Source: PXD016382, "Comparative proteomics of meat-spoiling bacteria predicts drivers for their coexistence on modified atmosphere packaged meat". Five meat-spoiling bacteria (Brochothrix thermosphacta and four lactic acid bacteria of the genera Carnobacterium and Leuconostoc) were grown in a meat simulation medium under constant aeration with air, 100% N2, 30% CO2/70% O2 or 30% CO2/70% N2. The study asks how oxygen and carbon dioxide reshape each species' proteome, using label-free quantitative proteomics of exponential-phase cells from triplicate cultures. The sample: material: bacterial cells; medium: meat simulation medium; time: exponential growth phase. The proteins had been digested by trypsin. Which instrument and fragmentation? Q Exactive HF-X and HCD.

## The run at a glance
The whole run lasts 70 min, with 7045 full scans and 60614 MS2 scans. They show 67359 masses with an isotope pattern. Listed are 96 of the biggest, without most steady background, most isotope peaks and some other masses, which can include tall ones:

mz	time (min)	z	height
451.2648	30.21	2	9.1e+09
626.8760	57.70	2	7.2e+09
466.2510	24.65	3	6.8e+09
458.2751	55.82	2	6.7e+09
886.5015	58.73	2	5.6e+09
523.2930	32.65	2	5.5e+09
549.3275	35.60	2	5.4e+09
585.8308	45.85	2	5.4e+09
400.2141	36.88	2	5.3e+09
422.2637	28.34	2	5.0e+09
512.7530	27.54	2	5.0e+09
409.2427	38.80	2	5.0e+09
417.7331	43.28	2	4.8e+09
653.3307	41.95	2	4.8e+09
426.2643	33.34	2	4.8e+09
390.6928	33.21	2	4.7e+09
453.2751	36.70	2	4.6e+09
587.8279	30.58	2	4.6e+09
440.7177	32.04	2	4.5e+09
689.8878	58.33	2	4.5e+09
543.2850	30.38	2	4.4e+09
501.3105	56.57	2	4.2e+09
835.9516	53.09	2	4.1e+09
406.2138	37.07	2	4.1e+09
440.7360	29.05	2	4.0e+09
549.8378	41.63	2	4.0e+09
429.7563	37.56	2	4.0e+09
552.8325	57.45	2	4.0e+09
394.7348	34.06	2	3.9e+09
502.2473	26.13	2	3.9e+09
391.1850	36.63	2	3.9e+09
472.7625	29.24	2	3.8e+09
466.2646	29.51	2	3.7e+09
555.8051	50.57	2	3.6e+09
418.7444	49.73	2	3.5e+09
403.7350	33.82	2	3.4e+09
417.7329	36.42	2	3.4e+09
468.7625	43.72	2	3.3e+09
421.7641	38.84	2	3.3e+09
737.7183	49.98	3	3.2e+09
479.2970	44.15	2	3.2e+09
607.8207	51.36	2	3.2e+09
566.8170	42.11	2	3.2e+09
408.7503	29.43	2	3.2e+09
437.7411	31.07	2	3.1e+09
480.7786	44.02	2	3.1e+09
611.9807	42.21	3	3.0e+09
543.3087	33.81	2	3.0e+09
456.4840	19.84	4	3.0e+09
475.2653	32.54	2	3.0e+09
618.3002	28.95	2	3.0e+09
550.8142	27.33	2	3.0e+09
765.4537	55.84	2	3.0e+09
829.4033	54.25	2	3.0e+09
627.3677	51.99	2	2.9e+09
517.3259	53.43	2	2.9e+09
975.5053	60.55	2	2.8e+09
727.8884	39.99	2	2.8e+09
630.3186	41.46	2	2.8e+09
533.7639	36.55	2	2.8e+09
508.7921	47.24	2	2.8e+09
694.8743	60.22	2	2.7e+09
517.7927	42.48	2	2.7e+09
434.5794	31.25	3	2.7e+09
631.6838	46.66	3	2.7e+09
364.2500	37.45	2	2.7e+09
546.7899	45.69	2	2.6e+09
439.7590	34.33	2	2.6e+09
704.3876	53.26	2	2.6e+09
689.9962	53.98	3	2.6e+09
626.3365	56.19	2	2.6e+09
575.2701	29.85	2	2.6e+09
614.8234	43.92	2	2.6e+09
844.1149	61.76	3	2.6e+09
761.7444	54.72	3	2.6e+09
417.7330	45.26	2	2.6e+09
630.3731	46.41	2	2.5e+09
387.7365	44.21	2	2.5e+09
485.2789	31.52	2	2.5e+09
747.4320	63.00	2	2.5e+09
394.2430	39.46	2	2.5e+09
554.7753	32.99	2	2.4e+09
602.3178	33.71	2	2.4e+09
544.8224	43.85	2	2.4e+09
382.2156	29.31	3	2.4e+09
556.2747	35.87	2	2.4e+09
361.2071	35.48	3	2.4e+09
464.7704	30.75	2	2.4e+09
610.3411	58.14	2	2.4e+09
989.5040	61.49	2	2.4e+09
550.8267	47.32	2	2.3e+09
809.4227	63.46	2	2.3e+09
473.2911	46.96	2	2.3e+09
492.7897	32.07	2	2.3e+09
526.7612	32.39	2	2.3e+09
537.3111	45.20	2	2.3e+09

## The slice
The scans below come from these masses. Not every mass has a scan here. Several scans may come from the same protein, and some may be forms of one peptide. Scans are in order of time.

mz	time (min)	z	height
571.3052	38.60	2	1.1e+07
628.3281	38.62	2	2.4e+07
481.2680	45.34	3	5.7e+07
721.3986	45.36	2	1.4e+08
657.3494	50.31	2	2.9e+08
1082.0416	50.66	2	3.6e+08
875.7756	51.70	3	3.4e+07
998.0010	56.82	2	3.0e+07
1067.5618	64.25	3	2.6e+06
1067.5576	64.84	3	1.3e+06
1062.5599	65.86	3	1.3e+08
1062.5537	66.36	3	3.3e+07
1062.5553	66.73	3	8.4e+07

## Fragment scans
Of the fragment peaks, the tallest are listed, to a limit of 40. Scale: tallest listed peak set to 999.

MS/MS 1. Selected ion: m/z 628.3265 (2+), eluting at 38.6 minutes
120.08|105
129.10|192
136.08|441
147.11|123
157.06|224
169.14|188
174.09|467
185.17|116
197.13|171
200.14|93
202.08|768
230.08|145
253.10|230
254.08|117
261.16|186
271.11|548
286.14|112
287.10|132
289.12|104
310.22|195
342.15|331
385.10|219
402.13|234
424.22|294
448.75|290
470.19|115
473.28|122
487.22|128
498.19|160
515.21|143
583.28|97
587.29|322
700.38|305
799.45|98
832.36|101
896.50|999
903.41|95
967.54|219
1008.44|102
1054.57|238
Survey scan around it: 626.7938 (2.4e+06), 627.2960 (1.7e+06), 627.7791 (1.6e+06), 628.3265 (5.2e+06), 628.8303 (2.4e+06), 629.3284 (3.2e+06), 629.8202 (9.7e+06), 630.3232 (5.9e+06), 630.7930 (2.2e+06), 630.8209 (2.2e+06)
Explained peaks: 147.11: y(1) +K | 261.16: y(2) +N | 424.22: y(3) +Y | 587.29: y(4) +Y | 700.38: y(5) +L | 799.45: y(6) +V | 896.50: y(7) +P | 448.75: y(7)^2 | 967.54: y(8) +A | 1054.57: y(9) +S | 202.08: b(2) +NS | 289.12: b(3) +S | 129.10: y(1)-18 | 271.11: b(3)-18 | 342.15: b(4)-18 | 174.09: a(2) | 169.14: int PV-28 | 197.13: int PV | 310.22: int PVL | 473.28: int PVLY | 136.08: immonium Y
Top hit: NSSAPVLYYNK, firm, 99%
Source protein: Glycerol-3-phosphate ABC transporter, periplasmic glycerol-3-phosphate-binding protein (TC 3.A.1.1.3) (C122C_0020, A0ABM9V692)

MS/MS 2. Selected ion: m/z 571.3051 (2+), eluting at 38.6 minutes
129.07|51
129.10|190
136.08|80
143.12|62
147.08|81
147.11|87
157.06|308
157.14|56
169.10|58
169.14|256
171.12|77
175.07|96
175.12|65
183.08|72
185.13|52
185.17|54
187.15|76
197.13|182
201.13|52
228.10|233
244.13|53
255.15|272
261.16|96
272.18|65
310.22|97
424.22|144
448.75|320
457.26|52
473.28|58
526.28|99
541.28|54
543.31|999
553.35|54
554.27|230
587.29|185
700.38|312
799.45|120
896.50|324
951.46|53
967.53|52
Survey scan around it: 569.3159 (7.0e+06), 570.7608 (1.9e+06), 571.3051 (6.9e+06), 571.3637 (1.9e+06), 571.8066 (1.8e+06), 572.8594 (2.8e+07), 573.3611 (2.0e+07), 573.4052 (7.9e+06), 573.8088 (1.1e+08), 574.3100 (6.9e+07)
Against scan 1, the neutral mass is about 114.04 Da lighter. The two peak together, so the shorter may have broken off the longer in the ion source. Recurring here: that scan's y(2), y(3), y(4), y(5), y(6), y(7), y(7)^2 and y(8). Shifted by that mass: scan 1's b(3) to 175.07 (b(2) here).
Explained peaks: 147.11: y(1) +K | 261.16: y(2) +N | 424.22: y(3) +Y | 587.29: y(4) +Y | 700.38: y(5) +L | 799.45: y(6) +V | 896.50: y(7) +P | 448.75: y(7)^2 | 967.53: y(8) +A | 175.07: b(2) +SS | 129.10: y(1)-18 | 244.13: y(2)-17 | 157.06: b(2)-18 | 228.10: b(3)-18 | 147.08: a(2) | 169.10: int AP | 169.14: int PV-28 | 197.13: int PV | 310.22: int PVL | 473.28: int PVLY | 554.27: int LYYN | 136.08: immonium Y
Top hit: SSAPVLYYNK, firm, 99%
Source protein: Glycerol-3-phosphate ABC transporter, periplasmic glycerol-3-phosphate-binding protein (TC 3.A.1.1.3) (C122C_0020, A0ABM9V692)

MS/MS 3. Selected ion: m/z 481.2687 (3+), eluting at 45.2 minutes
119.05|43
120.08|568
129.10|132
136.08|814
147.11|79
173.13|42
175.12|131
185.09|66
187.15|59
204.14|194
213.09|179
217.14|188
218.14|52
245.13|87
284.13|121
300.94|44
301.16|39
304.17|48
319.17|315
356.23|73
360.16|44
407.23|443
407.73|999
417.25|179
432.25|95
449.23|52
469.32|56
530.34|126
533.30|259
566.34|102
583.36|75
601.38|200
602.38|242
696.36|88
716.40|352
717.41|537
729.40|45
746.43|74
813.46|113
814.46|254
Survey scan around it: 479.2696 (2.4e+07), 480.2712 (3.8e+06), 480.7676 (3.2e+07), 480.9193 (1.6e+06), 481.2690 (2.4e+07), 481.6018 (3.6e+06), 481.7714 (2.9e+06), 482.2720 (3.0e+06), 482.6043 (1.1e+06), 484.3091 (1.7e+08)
Explained peaks: 147.11: y(1) +K | 204.14: y(2) +G | 319.17: y(3) +N(+0.98) | 432.25: y(4) +I | 533.30: y(5) +T | 696.36: y(6) +Y | 356.23: b(3) +KNI | 469.32: b(4) +L | 583.36: b(5) +N | 746.43: b(6) +Y | 129.10: y(1)-18 | 301.16: y(3)-18 | 566.34: b(5)-17 | 729.40: b(6)-17 | 136.08: immonium Y
Top hit: KNILNYYTIN(+0.98)GK, firm, 99%
Source protein: Glycerol-3-phosphate ABC transporter, periplasmic glycerol-3-phosphate-binding protein (TC 3.A.1.1.3) (C122C_0020, A0ABM9V692)

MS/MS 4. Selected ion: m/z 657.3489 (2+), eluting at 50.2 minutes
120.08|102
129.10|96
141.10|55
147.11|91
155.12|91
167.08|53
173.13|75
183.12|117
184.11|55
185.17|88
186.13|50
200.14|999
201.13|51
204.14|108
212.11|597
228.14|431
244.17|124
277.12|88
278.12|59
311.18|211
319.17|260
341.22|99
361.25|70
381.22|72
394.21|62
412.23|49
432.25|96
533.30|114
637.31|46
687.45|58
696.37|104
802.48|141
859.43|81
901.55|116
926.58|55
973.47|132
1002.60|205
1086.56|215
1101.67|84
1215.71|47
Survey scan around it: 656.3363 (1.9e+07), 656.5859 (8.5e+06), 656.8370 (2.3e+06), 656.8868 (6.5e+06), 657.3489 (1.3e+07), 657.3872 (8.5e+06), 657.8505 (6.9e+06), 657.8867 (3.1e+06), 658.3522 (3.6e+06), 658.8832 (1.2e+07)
Against scan 3, the neutral mass is about 128.10 Da lighter. The peaks in common include that scan's y(1), y(2), y(3), y(4), y(5) and y(6). Moved by the same mass: that scan's b(3) to 228.14 (b(2) here), b(4) to 341.22 (b(3) here).
Explained peaks: 147.11: y(1) +K | 204.14: y(2) +G | 319.17: y(3) +N(+0.98) | 432.25: y(4) +I | 533.30: y(5) +T | 696.37: y(6) +Y | 859.43: y(7) +Y | 973.47: y(8) +N | 1086.56: y(9) +L | 228.14: b(2) +NI | 341.22: b(3) +L | 129.10: y(1)-18 | 186.13: y(2)-18 | 200.14: a(2)
Top hit: NILNYYTIN(+0.98)GK, firm, 99%
Source protein: Glycerol-3-phosphate ABC transporter, periplasmic glycerol-3-phosphate-binding protein (TC 3.A.1.1.3) (C122C_0020, A0ABM9V692)

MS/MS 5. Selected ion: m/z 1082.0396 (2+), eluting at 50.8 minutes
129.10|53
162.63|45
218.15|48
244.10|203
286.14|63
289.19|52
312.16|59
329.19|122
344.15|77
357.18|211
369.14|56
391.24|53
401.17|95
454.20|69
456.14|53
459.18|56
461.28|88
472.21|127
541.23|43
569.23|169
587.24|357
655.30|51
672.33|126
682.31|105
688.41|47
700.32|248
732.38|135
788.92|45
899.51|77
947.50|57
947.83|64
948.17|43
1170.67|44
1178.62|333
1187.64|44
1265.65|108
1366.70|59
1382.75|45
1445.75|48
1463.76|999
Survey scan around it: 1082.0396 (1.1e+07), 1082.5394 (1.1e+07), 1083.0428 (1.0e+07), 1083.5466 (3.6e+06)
Explained peaks: 218.15: y(2) +AK | 289.19: y(3) +A | 461.28: y(5) +TA | 688.41: y(7) +QV | 1178.62: y(11) | 1265.65: y(12) +S | 1366.70: y(13) +T | 1463.76: y(14) +P | 732.38: y(14)^2 | 788.92: y(15)^2 +L | 244.10: b(3) +DAG | 357.18: b(4) +I | 472.21: b(5) +D | 587.24: b(6) +D | 700.32: b(7) +L | 129.10: y(1)-18 | 1445.75: y(14)-18 | 454.20: b(5)-18 | 569.23: b(6)-18 | 682.31: b(7)-18 | 329.19: a(4) | 672.33: a(7) | 286.14: int GID | 344.15: int IDD | 401.17: int GIDD
Top hit: DAGIDDLPTSPTYEQVTAAAK, firm, 99%
Source protein: Glycerol-3-phosphate ABC transporter, periplasmic glycerol-3-phosphate-binding protein (TC 3.A.1.1.3) (C122C_0020, A0ABM9V692)

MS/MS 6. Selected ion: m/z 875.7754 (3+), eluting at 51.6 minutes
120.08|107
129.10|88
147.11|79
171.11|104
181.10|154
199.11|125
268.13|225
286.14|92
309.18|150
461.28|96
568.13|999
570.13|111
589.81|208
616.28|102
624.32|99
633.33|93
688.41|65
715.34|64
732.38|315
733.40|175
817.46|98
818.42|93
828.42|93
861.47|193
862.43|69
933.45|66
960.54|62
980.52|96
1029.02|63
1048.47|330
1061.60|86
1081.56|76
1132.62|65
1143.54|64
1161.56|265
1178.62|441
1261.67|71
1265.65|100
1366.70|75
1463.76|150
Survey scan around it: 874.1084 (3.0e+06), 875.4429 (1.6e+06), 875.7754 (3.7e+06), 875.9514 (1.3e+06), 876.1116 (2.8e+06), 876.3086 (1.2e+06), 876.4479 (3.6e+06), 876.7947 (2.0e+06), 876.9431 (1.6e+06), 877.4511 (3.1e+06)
Explained peaks: 147.11: y(1) +K | 461.28: y(5) | 688.41: y(7) +QV | 817.46: y(8) +E | 980.52: y(9) +Y | 1081.56: y(10) +T | 1178.62: y(11) +P | 589.81: y(11)^2 | 1265.65: y(12) +S | 633.33: y(12)^2 | 1366.70: y(13) +T | 1463.76: y(14) +P | 732.38: y(14)^2 | 818.42: b(8) | 933.45: b(9) +D | 1048.47: b(10) +D | 1161.56: b(11) +L | 129.10: y(1)-18 | 624.32: y(12)-18^2 | 1143.54: b(11)-18 | 715.34: b(14)-17^2 | 171.11: int GI | 181.10: int PT-18 | 199.11: int PT | 286.14: int GID | 120.08: immonium F
Top hit: DAFKDAGIDDLPTSPTYEQVTAAAK with an M+1 precursor, firm, 99%
Source protein: Glycerol-3-phosphate ABC transporter, periplasmic glycerol-3-phosphate-binding protein (TC 3.A.1.1.3) (C122C_0020, A0ABM9V692)

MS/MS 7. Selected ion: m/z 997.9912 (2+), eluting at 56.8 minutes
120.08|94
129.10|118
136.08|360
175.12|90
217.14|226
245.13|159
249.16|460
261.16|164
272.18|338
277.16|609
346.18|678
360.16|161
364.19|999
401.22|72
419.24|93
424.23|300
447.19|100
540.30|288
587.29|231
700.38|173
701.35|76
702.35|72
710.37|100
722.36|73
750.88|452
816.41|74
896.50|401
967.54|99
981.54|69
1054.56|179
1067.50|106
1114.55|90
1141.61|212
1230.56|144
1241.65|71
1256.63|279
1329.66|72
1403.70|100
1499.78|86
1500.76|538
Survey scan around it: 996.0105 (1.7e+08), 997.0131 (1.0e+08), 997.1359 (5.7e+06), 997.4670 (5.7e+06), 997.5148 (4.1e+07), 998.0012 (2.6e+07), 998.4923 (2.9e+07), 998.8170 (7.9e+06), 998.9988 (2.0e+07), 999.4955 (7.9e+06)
Relative to scan 1, this peptide measures about 739.33 Da heavier. Recurring here: that scan's y(2), y(3), y(4), y(5), y(7), y(8) and y(9).
Explained peaks: 261.16: y(2) +NK | 424.23: y(3) +Y | 587.29: y(4) +Y | 700.38: y(5) +L | 896.50: y(7) +PV | 967.54: y(8) +A | 1054.56: y(9) +S | 1141.61: y(10) +S | 1256.63: y(11) +N(+0.98) | 1403.70: y(12) +F | 1500.76: y(13) +P | 750.88: y(13)^2 | 816.41: y(14)^2 +M | 277.16: b(2) +LY | 364.19: b(3) +S | 129.10: y(1)-18 | 346.18: b(3)-18 | 249.16: a(2) | 217.14: int PF-28 | 245.13: int PF | 360.16: int PFN(+0.98) | 447.19: int PFN(+0.98)S | 120.08: immonium F | 136.08: immonium Y
Top hit: LYSMPFN(+0.98)SSAPVLYYNK, firm, 99%
Source protein: Glycerol-3-phosphate ABC transporter, periplasmic glycerol-3-phosphate-binding protein (TC 3.A.1.1.3) (C122C_0020, A0ABM9V692)

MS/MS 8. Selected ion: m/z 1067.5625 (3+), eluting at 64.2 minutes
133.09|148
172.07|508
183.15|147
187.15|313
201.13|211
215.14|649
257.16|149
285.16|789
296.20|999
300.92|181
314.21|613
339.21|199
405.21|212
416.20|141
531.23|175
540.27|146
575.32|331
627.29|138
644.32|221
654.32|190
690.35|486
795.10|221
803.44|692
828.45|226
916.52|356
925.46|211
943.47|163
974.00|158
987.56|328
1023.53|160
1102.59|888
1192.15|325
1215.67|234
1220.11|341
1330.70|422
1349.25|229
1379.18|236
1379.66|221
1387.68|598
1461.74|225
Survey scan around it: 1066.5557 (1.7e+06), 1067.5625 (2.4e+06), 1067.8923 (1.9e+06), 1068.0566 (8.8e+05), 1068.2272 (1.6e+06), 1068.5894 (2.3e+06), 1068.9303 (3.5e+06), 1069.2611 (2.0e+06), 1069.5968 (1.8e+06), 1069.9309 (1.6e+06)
Explained peaks: 540.27: y(5) | 654.32: y(6) +N | 1387.68: y(24)^2 | 201.13: b(2) +LS | 314.21: b(3) +I | 1220.11: y(21)-18^2 | 1379.18: y(24)-17^2 | 296.20: b(3)-18
Top hit: LSILPYGW(+15.99)TFEELLANQNQTLVNHGNGR, speculative, 30%
Source protein: Glycerol-3-phosphate ABC transporter, periplasmic glycerol-3-phosphate-binding protein (TC 3.A.1.1.3) (C122C_0020, A0ABM9V692), if the peptide is right

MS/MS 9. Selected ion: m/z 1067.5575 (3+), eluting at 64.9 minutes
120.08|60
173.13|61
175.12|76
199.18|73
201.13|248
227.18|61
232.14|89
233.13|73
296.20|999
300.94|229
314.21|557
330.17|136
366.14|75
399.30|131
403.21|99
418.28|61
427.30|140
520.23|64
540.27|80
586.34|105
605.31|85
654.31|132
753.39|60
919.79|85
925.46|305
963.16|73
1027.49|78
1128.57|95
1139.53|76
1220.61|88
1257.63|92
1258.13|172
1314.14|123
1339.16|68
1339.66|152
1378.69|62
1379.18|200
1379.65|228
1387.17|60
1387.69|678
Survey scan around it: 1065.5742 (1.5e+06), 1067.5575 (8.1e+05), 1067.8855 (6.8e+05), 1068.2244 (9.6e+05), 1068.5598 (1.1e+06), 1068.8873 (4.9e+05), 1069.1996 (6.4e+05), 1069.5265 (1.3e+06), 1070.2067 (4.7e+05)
Explained peaks: 175.12: y(1) +R | 232.14: y(2) +G | 403.21: y(4) +GN | 540.27: y(5) +H | 654.31: y(6) +N | 753.39: y(7) +V | 605.31: y(11)^2 | 1257.63: y(22)^2 | 1339.16: y(23)^2 +Y | 1387.69: y(24)^2 +P | 963.16: y(25)^3 +L | 201.13: b(2) +LS | 314.21: b(3) +I | 427.30: b(4) +L | 1220.61: y(21)-17^2 | 1378.69: y(24)-18^2 | 1379.18: y(24)-17^2 | 296.20: b(3)-18 | 173.13: a(2) | 399.30: a(4) | 199.18: int IL-28 | 227.18: int IL | 520.23: int PYGW(+15.99) | 120.08: immonium F | 1258.13: y(22)^2 iso1 | 1339.66: y(23)^2 iso1
Top hit: LSILPYGW(+15.99)TFEELLANQNQTLVNHGNGR, speculative, 30%
Source protein: Glycerol-3-phosphate ABC transporter, periplasmic glycerol-3-phosphate-binding protein (TC 3.A.1.1.3) (C122C_0020, A0ABM9V692), if the peptide is right

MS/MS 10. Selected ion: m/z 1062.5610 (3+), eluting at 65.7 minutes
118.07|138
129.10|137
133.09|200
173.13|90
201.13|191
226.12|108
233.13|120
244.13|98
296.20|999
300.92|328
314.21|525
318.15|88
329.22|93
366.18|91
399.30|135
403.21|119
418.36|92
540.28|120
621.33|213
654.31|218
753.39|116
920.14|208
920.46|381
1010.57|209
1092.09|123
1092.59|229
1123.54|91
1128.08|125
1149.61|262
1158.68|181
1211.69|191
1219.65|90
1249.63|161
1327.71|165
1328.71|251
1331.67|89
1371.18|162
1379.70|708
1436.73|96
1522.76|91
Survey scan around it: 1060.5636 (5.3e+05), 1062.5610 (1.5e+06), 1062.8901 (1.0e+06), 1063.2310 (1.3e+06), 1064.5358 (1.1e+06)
Explained peaks: 403.21: y(4) | 540.28: y(5) +H | 654.31: y(6) +N | 753.39: y(7) +V | 1522.76: y(14) | 1128.08: y(20)^2 | 1249.63: y(22)^2 +GW | 1379.70: y(24)^2 +PY | 201.13: b(2) +LS | 314.21: b(3) +I | 1436.73: b(12) | 1371.18: y(24)-17^2 | 296.20: b(3)-18 | 173.13: a(2) | 318.15: int PYG
Top hit: LSILPYGWTFEELLANQNQTLVNHGNGR with an M+1 precursor, good, 90%
Source protein: Glycerol-3-phosphate ABC transporter, periplasmic glycerol-3-phosphate-binding protein (TC 3.A.1.1.3) (C122C_0020, A0ABM9V692)

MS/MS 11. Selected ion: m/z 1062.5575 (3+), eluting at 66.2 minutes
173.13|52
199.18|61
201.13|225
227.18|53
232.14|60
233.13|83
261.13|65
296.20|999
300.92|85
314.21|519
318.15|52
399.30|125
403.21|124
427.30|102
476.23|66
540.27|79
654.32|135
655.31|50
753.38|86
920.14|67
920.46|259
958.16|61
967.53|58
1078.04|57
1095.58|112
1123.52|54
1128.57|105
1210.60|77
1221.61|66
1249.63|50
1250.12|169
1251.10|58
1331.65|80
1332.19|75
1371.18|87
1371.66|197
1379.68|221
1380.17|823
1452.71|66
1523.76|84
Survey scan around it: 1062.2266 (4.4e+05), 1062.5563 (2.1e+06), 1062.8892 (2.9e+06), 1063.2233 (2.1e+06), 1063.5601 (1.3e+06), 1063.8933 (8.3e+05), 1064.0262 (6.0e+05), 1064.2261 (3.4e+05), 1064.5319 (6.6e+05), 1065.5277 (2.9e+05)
Explained peaks: 232.14: y(2) +GR | 403.21: y(4) +GN | 540.27: y(5) +H | 654.32: y(6) +N | 753.38: y(7) +V | 967.53: y(9) +TL | 1095.58: y(10) +Q | 1210.60: y(11) +N(+0.98) | 1452.71: y(13) +NQ | 1523.76: y(14) +A | 1078.04: y(19)^2 | 1128.57: y(20)^2 +T | 1221.61: y(21)^2 +W | 1250.12: y(22)^2 +G | 1331.65: y(23)^2 +Y | 1380.17: y(24)^2 +P | 958.16: y(25)^3 +L | 201.13: b(2) +LS | 314.21: b(3) +I | 427.30: b(4) +L | 1371.18: y(24)-18^2 | 1371.66: y(24)-17^2 | 296.20: b(3)-18 | 173.13: a(2) | 399.30: a(4) | 199.18: int IL-28 | 227.18: int IL | 233.13: int PY-28 | 261.13: int PY | 318.15: int PYG
Top hit: LSILPYGWTFEELLANQN(+0.98)QTLVNHGNGR, good, 90% / LSILPYGWTFEELLAN(+0.98)QNQTLVNHGNGR, speculative, 5%
The fragments leave the site open.
Source protein: Glycerol-3-phosphate ABC transporter, periplasmic glycerol-3-phosphate-binding protein (TC 3.A.1.1.3) (C122C_0020, A0ABM9V692)

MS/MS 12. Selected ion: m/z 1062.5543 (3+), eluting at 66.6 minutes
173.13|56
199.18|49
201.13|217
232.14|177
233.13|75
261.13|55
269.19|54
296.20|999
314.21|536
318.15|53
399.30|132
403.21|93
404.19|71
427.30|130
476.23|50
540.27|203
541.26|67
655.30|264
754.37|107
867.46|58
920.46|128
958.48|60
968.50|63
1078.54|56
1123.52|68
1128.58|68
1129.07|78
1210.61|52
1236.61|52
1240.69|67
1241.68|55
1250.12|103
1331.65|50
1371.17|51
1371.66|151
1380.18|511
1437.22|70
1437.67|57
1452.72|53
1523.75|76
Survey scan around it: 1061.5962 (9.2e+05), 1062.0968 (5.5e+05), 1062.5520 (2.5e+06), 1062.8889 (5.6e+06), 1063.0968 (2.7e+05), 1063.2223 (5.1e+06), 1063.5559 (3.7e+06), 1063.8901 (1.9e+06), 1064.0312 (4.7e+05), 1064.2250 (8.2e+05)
The same precursor as scan 11 and at about the same time. A modification may sit on another residue here, which would move the fragments between the two sites. Shared peaks include scan 11's b(4), y(2), y(11), y(13), y(14), y(22)^2, y(23)^2 and y(24)^2.
Explained peaks: 232.14: y(2) +GR | 404.19: y(4) +GN(+0.98) | 541.26: y(5) +H | 655.30: y(6) +N | 754.37: y(7) +V | 867.46: y(8) +L | 968.50: y(9) +T | 1210.61: y(11) +NQ | 1452.72: y(13) +NQ | 1523.75: y(14) +A | 1250.12: y(22)^2 | 1331.65: y(23)^2 +Y | 1380.18: y(24)^2 +P | 201.13: b(2) +LS | 314.21: b(3) +I | 427.30: b(4) +L | 1078.54: y(10)-18 | 540.27: y(10)-17^2 | 1371.17: y(24)-18^2 | 1371.66: y(24)-17^2 | 296.20: b(3)-18 | 173.13: a(2) | 399.30: a(4) | 233.13: int PY-28 | 261.13: int PY | 318.15: int PYG
Top hit: LSILPYGWTFEELLANQNQTLVNHGN(+0.98)GR, tentative, 55% / LSILPYGWTFEELLANQNQTLVN(+0.98)HGNGR, tentative, 40%
The fragments leave the site open.
Source protein: Glycerol-3-phosphate ABC transporter, periplasmic glycerol-3-phosphate-binding protein (TC 3.A.1.1.3) (C122C_0020, A0ABM9V692)

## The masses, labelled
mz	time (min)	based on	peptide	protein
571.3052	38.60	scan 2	SSAPVLYYNK	Glycerol-3-phosphate ABC transporter, periplasmic glycerol-3-phosphate-binding protein (TC 3.A.1.1.3) (A0ABM9V692)
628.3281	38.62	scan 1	NSSAPVLYYNK	Glycerol-3-phosphate ABC transporter, periplasmic glycerol-3-phosphate-binding protein (TC 3.A.1.1.3) (A0ABM9V692)
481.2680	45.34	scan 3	KNILNYYTIN(+0.98)GK	Glycerol-3-phosphate ABC transporter, periplasmic glycerol-3-phosphate-binding protein (TC 3.A.1.1.3) (A0ABM9V692)
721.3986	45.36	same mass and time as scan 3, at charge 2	KNILNYYTIN(+0.98)GK	Glycerol-3-phosphate ABC transporter, periplasmic glycerol-3-phosphate-binding protein (TC 3.A.1.1.3) (A0ABM9V692)
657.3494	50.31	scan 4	NILNYYTIN(+0.98)GK	Glycerol-3-phosphate ABC transporter, periplasmic glycerol-3-phosphate-binding protein (TC 3.A.1.1.3) (A0ABM9V692)
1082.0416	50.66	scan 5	DAGIDDLPTSPTYEQVTAAAK	Glycerol-3-phosphate ABC transporter, periplasmic glycerol-3-phosphate-binding protein (TC 3.A.1.1.3) (A0ABM9V692)
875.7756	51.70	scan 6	DAFKDAGIDDLPTSPTYEQVTAAAK with an M+1 precursor	Glycerol-3-phosphate ABC transporter, periplasmic glycerol-3-phosphate-binding protein (TC 3.A.1.1.3) (A0ABM9V692)
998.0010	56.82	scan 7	LYSMPFN(+0.98)SSAPVLYYNK	Glycerol-3-phosphate ABC transporter, periplasmic glycerol-3-phosphate-binding protein (TC 3.A.1.1.3) (A0ABM9V692)
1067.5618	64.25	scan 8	LSILPYGW(+15.99)TFEELLANQNQTLVNHGNGR (only a guess)	Glycerol-3-phosphate ABC transporter, periplasmic glycerol-3-phosphate-binding protein (TC 3.A.1.1.3) (A0ABM9V692), if the peptide is right
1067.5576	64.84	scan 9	LSILPYGW(+15.99)TFEELLANQNQTLVNHGNGR (only a guess)	Glycerol-3-phosphate ABC transporter, periplasmic glycerol-3-phosphate-binding protein (TC 3.A.1.1.3) (A0ABM9V692), if the peptide is right
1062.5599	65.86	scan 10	LSILPYGWTFEELLANQNQTLVNHGNGR with an M+1 precursor	Glycerol-3-phosphate ABC transporter, periplasmic glycerol-3-phosphate-binding protein (TC 3.A.1.1.3) (A0ABM9V692)
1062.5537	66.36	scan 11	LSILPYGWTFEELLANQN(+0.98)QTLVNHGNGR (site uncertain)	Glycerol-3-phosphate ABC transporter, periplasmic glycerol-3-phosphate-binding protein (TC 3.A.1.1.3) (A0ABM9V692)
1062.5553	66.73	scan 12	LSILPYGWTFEELLANQNQTLVNHGN(+0.98)GR (site uncertain)	Glycerol-3-phosphate ABC transporter, periplasmic glycerol-3-phosphate-binding protein (TC 3.A.1.1.3) (A0ABM9V692)

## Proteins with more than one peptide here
- Scans 1, 2, 3, 4, 5, 6, 7, 10, 11 and 12: 8 peptides of Glycerol-3-phosphate ABC transporter, periplasmic glycerol-3-phosphate-binding protein (TC 3.A.1.1.3) (C122C_0020, A0ABM9V692). These scans cover residues 128-181 and 192-219 of its 442 residues. Scans 8 and 9 may belong here too.